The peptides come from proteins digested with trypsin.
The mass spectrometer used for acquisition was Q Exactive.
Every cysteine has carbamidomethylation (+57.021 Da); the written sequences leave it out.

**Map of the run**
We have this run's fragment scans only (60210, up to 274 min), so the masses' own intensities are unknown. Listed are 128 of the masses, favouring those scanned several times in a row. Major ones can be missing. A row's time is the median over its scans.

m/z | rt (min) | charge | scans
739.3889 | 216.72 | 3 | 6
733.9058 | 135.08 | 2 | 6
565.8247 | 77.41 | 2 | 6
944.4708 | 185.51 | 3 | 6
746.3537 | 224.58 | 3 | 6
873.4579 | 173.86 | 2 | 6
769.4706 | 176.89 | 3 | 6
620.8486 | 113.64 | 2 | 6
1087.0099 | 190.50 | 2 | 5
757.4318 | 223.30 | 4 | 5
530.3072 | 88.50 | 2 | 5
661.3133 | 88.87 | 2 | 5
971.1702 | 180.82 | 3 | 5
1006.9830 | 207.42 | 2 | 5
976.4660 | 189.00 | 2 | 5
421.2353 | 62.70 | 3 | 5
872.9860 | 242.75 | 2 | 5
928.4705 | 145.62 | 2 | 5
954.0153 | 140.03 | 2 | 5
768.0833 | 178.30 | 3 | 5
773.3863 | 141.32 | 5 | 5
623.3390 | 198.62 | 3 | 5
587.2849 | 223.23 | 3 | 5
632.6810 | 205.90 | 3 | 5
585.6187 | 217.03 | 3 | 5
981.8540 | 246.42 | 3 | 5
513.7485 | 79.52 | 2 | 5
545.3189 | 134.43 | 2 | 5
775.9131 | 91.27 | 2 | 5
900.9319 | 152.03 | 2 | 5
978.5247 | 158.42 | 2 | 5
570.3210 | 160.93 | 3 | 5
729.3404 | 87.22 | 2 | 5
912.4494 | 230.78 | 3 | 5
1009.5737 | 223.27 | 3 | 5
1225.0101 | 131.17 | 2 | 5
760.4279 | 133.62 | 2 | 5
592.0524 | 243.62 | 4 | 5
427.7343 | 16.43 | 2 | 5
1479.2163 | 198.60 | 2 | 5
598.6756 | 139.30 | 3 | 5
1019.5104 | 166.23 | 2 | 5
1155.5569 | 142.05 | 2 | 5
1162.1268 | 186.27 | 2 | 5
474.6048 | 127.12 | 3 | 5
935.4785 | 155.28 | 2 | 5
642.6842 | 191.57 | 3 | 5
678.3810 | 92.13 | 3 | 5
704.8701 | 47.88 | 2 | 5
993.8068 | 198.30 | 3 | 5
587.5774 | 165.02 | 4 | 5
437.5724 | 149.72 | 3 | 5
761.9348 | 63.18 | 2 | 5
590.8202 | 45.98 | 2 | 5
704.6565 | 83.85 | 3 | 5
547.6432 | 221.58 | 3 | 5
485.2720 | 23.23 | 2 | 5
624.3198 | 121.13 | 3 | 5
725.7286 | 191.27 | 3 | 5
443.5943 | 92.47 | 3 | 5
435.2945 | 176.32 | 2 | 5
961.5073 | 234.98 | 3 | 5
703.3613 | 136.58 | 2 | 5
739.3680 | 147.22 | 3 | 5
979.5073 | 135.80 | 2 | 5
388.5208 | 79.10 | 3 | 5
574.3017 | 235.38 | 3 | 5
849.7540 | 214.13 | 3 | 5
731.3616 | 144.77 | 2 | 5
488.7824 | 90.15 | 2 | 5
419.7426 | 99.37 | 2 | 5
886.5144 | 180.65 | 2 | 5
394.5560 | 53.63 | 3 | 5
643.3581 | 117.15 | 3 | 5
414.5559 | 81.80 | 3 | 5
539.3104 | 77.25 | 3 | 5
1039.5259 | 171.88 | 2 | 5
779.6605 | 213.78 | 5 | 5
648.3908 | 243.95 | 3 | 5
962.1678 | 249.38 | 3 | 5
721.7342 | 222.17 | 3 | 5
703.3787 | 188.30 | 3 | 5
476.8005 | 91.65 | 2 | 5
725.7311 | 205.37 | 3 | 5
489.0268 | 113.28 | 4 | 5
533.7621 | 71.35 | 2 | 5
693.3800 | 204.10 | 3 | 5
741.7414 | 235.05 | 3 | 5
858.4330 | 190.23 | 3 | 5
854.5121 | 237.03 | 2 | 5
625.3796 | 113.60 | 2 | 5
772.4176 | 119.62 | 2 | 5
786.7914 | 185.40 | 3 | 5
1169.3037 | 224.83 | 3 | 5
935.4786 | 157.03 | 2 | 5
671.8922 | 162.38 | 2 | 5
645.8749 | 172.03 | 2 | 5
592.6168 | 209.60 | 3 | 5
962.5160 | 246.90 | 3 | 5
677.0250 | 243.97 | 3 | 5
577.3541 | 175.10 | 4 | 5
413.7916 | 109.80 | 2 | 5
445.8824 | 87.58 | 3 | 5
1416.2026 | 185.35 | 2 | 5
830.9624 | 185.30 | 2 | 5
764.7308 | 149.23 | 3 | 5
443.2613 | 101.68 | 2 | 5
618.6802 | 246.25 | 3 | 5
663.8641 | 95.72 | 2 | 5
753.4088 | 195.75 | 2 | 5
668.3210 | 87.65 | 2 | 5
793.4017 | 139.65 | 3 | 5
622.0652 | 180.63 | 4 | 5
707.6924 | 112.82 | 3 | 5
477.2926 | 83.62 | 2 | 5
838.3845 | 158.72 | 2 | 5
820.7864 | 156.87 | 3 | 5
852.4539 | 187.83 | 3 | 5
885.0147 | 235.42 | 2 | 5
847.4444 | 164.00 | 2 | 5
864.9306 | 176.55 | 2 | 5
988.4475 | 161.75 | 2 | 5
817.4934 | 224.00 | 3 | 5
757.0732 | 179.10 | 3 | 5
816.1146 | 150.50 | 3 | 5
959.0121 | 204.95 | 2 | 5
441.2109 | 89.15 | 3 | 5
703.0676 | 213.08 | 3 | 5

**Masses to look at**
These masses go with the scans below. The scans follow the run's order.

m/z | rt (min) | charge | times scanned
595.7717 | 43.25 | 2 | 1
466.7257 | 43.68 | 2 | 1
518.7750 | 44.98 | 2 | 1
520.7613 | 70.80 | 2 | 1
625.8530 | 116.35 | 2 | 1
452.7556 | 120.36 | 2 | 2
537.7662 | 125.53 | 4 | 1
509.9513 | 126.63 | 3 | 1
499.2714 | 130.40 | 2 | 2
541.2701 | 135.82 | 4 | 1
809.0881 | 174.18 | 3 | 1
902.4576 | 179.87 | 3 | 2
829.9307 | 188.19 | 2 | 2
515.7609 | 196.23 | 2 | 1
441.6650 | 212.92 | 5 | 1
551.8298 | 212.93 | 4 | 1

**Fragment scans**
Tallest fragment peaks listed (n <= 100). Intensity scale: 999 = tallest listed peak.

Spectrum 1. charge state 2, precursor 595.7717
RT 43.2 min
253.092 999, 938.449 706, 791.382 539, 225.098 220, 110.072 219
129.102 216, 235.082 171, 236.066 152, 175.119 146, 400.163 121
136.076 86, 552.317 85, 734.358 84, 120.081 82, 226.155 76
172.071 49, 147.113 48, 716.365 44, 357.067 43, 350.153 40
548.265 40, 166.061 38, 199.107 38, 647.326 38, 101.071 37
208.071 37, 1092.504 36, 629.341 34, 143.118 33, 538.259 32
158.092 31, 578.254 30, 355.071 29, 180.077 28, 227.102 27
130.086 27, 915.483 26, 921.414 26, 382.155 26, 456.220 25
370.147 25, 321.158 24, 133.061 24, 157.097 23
Top hit: DHFGSVNCVR
Chance of being right: 0.99
Not ruled out: -
Labelled peaks: y1 +R (175.119) | y4 +NCV (548.265) | y5 +V (647.326) | y6 +S (734.358) | y7 +G (791.382) | y8 +F (938.449) | y9^2 +H (538.259) | b2 +DH (253.092) | b3 +F (400.163) | y1-NH3 (158.092) | y8-NH3 (921.414) | b2-H2O (235.082) | b3-H2O (382.155) | a2 (225.098) | immonium H (110.072) | immonium F (120.081)

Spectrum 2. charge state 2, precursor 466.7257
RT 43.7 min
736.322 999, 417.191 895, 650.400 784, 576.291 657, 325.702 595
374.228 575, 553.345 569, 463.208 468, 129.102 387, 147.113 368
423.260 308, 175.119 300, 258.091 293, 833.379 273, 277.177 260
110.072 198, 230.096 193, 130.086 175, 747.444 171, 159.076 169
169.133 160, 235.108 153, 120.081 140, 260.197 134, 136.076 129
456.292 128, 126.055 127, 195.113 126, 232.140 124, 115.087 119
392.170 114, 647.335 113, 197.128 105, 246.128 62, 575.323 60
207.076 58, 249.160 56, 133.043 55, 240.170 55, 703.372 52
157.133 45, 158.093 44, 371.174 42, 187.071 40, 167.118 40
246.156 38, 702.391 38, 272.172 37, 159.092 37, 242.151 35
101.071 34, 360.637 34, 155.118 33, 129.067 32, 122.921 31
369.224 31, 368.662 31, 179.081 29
Top hit: VPCLACGR
Chance of being right: 0.99
Not ruled out: -
Labelled peaks: y1 +R (175.119) | y2 +G (232.140) | y3 +C (392.170) | y4 +A (463.208) | y5 +L (576.291) | y6 +C (736.322) | y6^2 (368.662) | y7 +P (833.379) | y7^2 (417.191) | b2 +VP (197.128) | y1-NH3 (158.093) | a2 (169.133) | int. PCL (371.174) | immonium C(cam) (133.043)

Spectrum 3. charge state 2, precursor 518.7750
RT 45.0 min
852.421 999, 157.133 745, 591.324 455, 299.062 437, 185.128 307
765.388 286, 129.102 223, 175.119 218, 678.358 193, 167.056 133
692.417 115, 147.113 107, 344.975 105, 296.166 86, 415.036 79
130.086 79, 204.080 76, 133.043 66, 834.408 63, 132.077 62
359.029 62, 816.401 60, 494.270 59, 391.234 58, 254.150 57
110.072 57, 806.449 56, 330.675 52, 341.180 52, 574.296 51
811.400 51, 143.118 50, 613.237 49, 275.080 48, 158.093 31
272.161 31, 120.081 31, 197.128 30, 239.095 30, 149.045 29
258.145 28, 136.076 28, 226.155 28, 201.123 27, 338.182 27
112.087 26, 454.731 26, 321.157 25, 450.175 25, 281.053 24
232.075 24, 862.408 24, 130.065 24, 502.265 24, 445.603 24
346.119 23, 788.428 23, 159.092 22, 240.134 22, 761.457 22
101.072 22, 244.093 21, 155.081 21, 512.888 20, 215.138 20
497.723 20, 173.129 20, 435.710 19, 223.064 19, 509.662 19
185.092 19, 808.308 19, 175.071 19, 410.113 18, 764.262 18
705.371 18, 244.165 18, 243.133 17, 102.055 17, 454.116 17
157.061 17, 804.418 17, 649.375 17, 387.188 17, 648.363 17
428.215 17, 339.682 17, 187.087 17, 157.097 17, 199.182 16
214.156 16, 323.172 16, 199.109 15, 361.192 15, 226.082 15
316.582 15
Top hit: ALSSSPGVYR
Chance of being right: 0.99
Not ruled out: -
Labelled peaks: y1 +R (175.119) | y2 +Y (338.182) | y4 +GV (494.270) | y5 +P (591.324) | y5^2 (296.166) | y6 +S (678.358) | y6^2 (339.682) | y7 +S (765.388) | y8 +S (852.421) | b2 +AL (185.128) | b3 +S (272.161) | y1-NH3 (158.093) | y2-NH3 (321.157) | y5-NH3 (574.296) | y6-H2O^2 (330.675) | y8-H2O (834.408) | b3-H2O (254.150) | b4-H2O (341.180) | b5-H2O (428.215) | a2 (157.133) | a3 (244.165) | int. GV-CO (129.102) | int. PG (155.081) | int. SS-H2O (157.061) | int. GV (157.097) | int. LS-CO (173.129) | int. SS (175.071) | int. SP (185.092) | int. LS (201.123) | immonium R-NH3 (112.087) | immonium Y (136.076)

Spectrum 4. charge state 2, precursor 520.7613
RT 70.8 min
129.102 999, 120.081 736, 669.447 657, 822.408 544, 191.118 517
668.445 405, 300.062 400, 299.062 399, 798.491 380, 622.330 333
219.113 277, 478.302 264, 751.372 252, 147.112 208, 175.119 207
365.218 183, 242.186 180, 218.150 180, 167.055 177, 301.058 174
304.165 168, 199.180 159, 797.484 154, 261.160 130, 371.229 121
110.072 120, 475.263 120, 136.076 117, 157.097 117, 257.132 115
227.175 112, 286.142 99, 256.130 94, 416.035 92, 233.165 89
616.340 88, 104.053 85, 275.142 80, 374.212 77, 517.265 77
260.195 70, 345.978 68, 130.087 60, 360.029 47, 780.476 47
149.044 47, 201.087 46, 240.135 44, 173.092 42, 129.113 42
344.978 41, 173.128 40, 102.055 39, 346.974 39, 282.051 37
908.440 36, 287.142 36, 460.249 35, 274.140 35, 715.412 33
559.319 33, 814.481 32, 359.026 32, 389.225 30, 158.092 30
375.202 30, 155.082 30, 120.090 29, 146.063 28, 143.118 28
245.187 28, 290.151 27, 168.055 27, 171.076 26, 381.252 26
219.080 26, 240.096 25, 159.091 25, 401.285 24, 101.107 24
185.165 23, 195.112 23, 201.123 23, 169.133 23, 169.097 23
Top hit: AFAEFTAQR
Chance of being right: 0.90
Not ruled out: -
Labelled peaks: y1 +R (175.119) | y3 +AQ (374.212) | y4 +T (475.263) | y5 +F (622.330) | y6 +E (751.372) | y7 +A (822.408) | b2 +AF (219.113) | b3 +A (290.151) | y1-NH3 (158.092) | a2 (191.118) | immonium E (102.055) | immonium F (120.081) | immonium R (129.113)
Likely interfering peptide: LKEPAVLLR [z=2] - b2 (242.186) | b3 (371.229) | y3 (401.285) | y6 (668.445) | y7 (797.484)

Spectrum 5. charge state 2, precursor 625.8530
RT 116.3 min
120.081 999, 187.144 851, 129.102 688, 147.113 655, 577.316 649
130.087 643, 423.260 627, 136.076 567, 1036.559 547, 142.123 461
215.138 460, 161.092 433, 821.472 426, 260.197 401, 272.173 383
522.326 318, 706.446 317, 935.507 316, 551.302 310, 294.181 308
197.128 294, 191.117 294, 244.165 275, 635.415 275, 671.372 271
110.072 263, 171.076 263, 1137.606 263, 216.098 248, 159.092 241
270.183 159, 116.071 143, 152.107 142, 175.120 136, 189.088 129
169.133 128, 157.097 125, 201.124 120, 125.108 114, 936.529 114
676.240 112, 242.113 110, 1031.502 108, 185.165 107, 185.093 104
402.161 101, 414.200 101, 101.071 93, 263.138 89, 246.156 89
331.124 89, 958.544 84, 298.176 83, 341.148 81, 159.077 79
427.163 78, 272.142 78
Top hit: LTTNDALVYLK
Chance of being right: 0.99
Not ruled out: -
Labelled peaks: y1 +K (147.113) | y2 +L (260.197) | y3 +Y (423.260) | y4 +V (522.326) | y5 +L (635.415) | y6 +A (706.446) | y7 +D (821.472) | y8 +N (935.507) | y9 +T (1036.559) | y10 +T (1137.606) | b2 +LT (215.138) | y1-H2O (129.102) | y1-NH3 (130.087) | b2-H2O (197.128) | b3-H2O (298.176) | a2 (187.144) | int. TN (216.098) | int. VY (263.138) | int. TND (331.124) | int. TNDA (402.161) | int. NDAL (414.200) | immonium Y (136.076)

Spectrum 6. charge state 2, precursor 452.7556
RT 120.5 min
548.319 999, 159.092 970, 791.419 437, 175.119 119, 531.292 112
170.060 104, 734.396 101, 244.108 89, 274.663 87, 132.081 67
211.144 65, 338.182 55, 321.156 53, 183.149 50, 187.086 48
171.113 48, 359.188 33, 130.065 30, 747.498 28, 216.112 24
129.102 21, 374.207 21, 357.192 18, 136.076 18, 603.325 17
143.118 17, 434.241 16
Top hit: IGWPLYR
Chance of being right: 0.99
Not ruled out: -
Labelled peaks: y1 +R (175.119) | y2 +Y (338.182) | y4 +PL (548.319) | y4^2 (274.663) | y5 +W (734.396) | y6 +G (791.419) | b2 +IG (171.113) | b3 +W (357.192) | y2-NH3 (321.156) | y3-NH3 (434.241) | y4-NH3 (531.292) | y5-NH3^2 (359.188) | a2 (143.118) | int. PL-CO (183.149) | int. PL (211.144) | int. GW-CO (216.112) | int. GW (244.108) | int. PLY (374.207) | immonium Y (136.076) | immonium W (159.092)

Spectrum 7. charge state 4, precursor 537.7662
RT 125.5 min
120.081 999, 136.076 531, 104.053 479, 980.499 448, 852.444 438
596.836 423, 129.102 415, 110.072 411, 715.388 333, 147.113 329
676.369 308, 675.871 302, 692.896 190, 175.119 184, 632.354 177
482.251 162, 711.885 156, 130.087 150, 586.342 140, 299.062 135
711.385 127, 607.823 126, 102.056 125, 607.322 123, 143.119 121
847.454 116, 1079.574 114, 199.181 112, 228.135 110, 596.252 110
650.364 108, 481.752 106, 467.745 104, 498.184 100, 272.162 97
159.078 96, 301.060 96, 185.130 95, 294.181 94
Top hit: FNNYGMASALVQHEWRPK
Chance of being right: 0.99
Not ruled out: -
Labelled peaks: y1 +K (147.113) | y4 +WRP (586.342) | y5 +E (715.388) | y6 +H (852.444) | y7 +Q (980.499) | y8 +V (1079.574) | y9^2 +L (596.836) | y10^2 +A (632.354) | y11^2 +S (675.871) | y12^2 +A (711.385) | b5 (596.252) | y1-H2O (129.102) | y1-NH3 (130.087) | y7-H2O^2 (481.752) | y7-NH3^2 (482.251) | int. AS (159.078) | int. AL (185.130) | int. VQ (228.135) | int. SAL (272.162) | immonium E (102.056) | immonium M (104.053) | immonium H (110.072) | immonium F (120.081) | immonium Y (136.076) | y11^2 iso1 (676.369) | y12^2 iso1 (711.885)

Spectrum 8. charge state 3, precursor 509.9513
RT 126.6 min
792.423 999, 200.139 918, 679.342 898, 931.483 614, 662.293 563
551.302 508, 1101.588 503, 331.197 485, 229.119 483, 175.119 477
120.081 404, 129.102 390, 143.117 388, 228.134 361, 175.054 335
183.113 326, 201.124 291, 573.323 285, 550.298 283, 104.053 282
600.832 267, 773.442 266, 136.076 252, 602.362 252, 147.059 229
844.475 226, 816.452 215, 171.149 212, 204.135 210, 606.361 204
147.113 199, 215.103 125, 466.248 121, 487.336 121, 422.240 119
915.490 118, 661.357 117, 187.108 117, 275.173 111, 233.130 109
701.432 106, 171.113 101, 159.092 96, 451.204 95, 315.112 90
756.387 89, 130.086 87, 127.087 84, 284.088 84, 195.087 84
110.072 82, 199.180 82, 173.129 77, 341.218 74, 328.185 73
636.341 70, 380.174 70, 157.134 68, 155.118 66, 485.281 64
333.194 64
Top hit: IDVVGIDDVDKLAR
Chance of being right: 0.99
Not ruled out: -
Labelled peaks: y1 +R (175.119) | y4 +KLA (487.336) | y5 +D (602.362) | y6 +V (701.432) | y7 +D (816.452) | y8 +D (931.483) | y8^2 (466.248) | y10 +GI (1101.588) | y10^2 (551.302) | y11^2 +V (600.832) | b2 +ID (229.119) | b3 +V (328.185) | a2 (201.124)

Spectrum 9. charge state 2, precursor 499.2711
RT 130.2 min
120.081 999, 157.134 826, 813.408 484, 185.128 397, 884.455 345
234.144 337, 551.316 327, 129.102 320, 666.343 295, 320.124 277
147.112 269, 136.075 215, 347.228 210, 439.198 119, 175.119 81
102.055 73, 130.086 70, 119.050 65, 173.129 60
Top hit: LAFDGFLSK
Chance of being right: 0.99
Not ruled out: -
Labelled peaks: y1 +K (147.112) | y2 +S (234.144) | y3 +L (347.228) | y5 +GF (551.316) | y6 +D (666.343) | y7 +F (813.408) | y8 +A (884.455) | b2 +LA (185.128) | y1-H2O (129.102) | y1-NH3 (130.086) | a2 (157.134) | int. FDG (320.124) | immonium F (120.081)

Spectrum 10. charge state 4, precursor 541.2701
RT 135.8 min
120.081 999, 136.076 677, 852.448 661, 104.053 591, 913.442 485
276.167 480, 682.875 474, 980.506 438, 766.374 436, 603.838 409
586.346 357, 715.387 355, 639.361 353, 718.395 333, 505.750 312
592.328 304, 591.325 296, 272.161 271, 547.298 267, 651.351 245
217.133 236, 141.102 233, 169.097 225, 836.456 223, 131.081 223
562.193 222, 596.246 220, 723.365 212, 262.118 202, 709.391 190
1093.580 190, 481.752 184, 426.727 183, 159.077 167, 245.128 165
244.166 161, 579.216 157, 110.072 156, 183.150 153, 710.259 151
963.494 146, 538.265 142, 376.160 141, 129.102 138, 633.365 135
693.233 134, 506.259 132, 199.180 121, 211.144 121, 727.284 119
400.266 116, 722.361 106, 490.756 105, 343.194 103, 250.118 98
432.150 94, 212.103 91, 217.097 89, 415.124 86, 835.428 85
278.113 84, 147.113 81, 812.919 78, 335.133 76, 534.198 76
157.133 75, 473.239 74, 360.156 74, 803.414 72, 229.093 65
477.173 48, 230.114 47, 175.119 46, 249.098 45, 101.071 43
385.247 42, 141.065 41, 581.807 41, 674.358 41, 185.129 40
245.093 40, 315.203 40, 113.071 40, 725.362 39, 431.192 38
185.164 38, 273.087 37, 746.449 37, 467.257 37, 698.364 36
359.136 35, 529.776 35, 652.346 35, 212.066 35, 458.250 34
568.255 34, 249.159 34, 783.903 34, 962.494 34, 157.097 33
Top hit: no peptide assigned

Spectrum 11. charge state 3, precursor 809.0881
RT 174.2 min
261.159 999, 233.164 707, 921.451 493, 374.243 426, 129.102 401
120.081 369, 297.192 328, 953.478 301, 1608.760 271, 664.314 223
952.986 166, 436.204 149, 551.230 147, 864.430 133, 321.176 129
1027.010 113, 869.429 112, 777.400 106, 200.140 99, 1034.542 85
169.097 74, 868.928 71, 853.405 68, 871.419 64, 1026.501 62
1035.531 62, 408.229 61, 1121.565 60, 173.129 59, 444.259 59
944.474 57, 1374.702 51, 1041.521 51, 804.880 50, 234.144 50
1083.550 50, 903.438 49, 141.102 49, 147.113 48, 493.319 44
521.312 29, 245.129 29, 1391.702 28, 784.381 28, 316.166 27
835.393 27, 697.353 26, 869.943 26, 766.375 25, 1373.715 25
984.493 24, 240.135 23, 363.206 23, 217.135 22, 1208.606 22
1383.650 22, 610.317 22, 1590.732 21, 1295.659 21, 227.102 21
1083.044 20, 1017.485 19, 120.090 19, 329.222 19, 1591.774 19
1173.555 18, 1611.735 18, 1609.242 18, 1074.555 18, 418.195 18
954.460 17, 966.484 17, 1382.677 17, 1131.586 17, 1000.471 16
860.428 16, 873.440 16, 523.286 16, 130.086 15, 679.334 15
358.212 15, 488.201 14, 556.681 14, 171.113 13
Top hit: LFLFPAKPESSSSLGSLLDDSSK
Chance of being right: 0.99
Not ruled out: -
Labelled peaks: y1 +K (147.113) | y2 +S (234.144) | y3 +S (321.176) | y4 +D (436.204) | y5 +D (551.230) | y6 +L (664.314) | y7 +L (777.400) | y8 +S (864.430) | y9 +G (921.451) | y10 +L (1034.542) | y11 +S (1121.565) | y12 +S (1208.606) | y14 +SS (1382.677) | y16 +PE (1608.760) | y16^2 (804.880) | y17^2 +K (868.928) | y19^2 +PA (952.986) | y20^2 +F (1026.501) | y21^2 +L (1083.044) | b2 +LF (261.159) | b3 +L (374.243) | b4 +F (521.312) | y1-H2O (129.102) | y1-NH3 (130.086) | y4-H2O (418.195) | y9-H2O (903.438) | y16-H2O (1590.732) | b13-H2O (1373.715) | b13-NH3 (1374.702) | a2 (233.164) | a4 (493.319) | int. PA-CO (141.102) | int. PA (169.097) | int. LG (171.113) | int. AK (200.140) | int. FP-CO (217.135) | int. PE (227.102) | int. FP (245.129) | int. PAK (297.192) | int. FPA (316.166) | int. LFP (358.212) | int. FLF (408.229) | int. FPAK (444.259) | int. PESSS (488.201) | int. PAKPE (523.286) | int. PAKPES (610.317) | immonium F (120.081) | y17^2 iso1 (869.429) | y20^2 iso1 (1027.010) | y21^2 iso1 (1083.550)

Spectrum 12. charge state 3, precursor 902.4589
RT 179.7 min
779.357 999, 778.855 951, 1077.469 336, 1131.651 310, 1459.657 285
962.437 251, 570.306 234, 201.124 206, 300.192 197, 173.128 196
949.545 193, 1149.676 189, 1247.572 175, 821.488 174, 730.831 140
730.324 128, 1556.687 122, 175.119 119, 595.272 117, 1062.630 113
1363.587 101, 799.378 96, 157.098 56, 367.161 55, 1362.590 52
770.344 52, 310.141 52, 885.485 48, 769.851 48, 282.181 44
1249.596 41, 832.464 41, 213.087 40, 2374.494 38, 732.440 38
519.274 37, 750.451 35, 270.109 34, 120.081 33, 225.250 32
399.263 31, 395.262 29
Top hit: SLVVLTHAQLSPPDGIDYNDFFTR
Chance of being right: 0.99
Not ruled out: -
Labelled peaks: y1 +R (175.119) | y4 +FFT (570.306) | y6 +ND (799.378) | y7 +Y (962.437) | y8 +D (1077.469) | y10 +GI (1247.572) | y11 +D (1362.590) | y12 +P (1459.657) | y12^2 (730.324) | y13 +P (1556.687) | y13^2 (778.855) | b2 +SL (201.124) | b3 +V (300.192) | b4 +V (399.263) | b7 +LTH (750.451) | b8 +A (821.488) | b9 +Q (949.545) | b10 +L (1062.630) | b11 +S (1149.676) | y13-H2O^2 (769.851) | y13-NH3^2 (770.344) | b3-H2O (282.181) | b7-H2O (732.440) | b11-H2O (1131.651) | a2 (173.128) | int. PD (213.087) | int. PDG (270.109) | int. PPD (310.141) | int. PPDG (367.161) | int. PPDGID (595.272) | immonium F (120.081) | y12^2 iso1 (730.831) | y13^2 iso1 (779.357)

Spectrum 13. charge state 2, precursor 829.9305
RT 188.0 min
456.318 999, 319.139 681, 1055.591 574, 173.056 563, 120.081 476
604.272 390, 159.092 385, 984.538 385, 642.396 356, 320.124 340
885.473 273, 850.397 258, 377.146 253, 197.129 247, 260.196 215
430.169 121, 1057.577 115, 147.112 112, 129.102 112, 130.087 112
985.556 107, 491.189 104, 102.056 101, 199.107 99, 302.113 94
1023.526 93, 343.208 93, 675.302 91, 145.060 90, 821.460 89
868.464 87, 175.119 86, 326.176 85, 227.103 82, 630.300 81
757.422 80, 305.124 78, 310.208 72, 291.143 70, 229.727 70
Top hit: no reliable match

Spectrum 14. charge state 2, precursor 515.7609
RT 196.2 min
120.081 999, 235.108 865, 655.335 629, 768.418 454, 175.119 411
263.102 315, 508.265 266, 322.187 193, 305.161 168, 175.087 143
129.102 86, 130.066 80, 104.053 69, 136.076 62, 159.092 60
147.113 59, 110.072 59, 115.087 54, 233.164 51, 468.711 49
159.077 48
Top hit: DFIFWFR
Chance of being right: 0.85
Not ruled out: DFLFWFR, 0.15
Leucine and isoleucine cannot be told apart here.
Labelled peaks (top candidate): y1 +R (175.119) | y2 +F (322.187) | y3 +W (508.265) | y4 +F (655.335) | y5 +I (768.418) | b2 +DF (263.102) | y2-NH3 (305.161) | a2 (235.108) | immonium F (120.081) | immonium W (159.092)

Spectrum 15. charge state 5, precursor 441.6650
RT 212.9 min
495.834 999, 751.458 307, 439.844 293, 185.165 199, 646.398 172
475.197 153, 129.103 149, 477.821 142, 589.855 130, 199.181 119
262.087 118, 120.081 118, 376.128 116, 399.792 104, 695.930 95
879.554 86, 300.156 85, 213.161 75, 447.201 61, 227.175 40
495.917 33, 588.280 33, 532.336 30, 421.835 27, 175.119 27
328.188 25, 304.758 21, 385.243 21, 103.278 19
Top hit: TCNVILIVLDAIKPITHKR
Chance of being right: 0.99
Not ruled out: -
Labelled peaks: y1 +R (175.119) | y6 (751.458) | y7 +K (879.554) | y9^2 +AI (532.336) | y10^2 +D (589.855) | y11^2 +L (646.398) | y12^2 +V (695.930) | b2 +TC (262.087) | b3 +N (376.128) | b4 +V (475.197) | b5 +I (588.280) | a4 (447.201) | int. LDA (300.156) | int. VLD (328.188)

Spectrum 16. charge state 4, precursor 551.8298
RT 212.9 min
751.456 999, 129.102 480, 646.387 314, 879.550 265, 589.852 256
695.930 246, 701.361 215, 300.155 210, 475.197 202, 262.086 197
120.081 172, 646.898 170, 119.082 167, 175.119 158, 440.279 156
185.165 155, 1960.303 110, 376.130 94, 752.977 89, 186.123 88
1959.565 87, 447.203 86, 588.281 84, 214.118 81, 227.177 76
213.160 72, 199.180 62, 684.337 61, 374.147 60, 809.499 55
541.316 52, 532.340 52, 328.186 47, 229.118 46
The same neutral mass as scan 15, in a different charge state and at about the same time. Shared peaks include scan 15's b5, y1, y6, y7, y9^2, y10^2, y11^2 and y12^2.
Top hit: TCNVILIVLDAIKPITHKR
Chance of being right: 0.99
Not ruled out: -
Labelled peaks: y1 +R (175.119) | y3 +HK (440.279) | y4 +T (541.316) | y6 +PI (751.456) | y7 +K (879.550) | y9^2 +AI (532.340) | y10^2 +D (589.852) | y11^2 +L (646.387) | y12^2 +V (695.930) | b2 +TC (262.086) | b3 +N (376.130) | b4 +V (475.197) | b5 +I (588.281) | b6 +L (701.361) | b6-NH3 (684.337) | a4 (447.203) | int. VI-CO (185.165) | int. NV-CO (186.123) | int. IL-CO (199.180) | int. VI (213.160) | int. NV (214.118) | int. IL (227.177) | int. LD (229.118) | int. LDA (300.155) | int. VLD (328.186) | int. CNV (374.147)

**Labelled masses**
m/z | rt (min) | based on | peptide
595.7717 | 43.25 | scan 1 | DHFGSVNCVR
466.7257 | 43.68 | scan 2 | VPCLACGR
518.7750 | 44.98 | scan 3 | ALSSSPGVYR
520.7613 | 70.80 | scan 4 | AFAEFTAQR
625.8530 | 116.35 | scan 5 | LTTNDALVYLK
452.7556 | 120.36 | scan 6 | IGWPLYR
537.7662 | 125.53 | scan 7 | FNNYGMASALVQHEWRPK
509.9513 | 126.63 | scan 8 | IDVVGIDDVDKLAR
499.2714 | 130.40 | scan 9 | LAFDGFLSK
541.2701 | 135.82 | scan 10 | unassigned
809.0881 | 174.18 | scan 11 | LFLFPAKPESSSSLGSLLDDSSK
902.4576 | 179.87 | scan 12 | SLVVLTHAQLSPPDGIDYNDFFTR
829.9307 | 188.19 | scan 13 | unassigned
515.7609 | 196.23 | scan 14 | DFIFWFR
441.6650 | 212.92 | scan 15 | TCNVILIVLDAIKPITHKR
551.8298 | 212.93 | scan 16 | TCNVILIVLDAIKPITHKR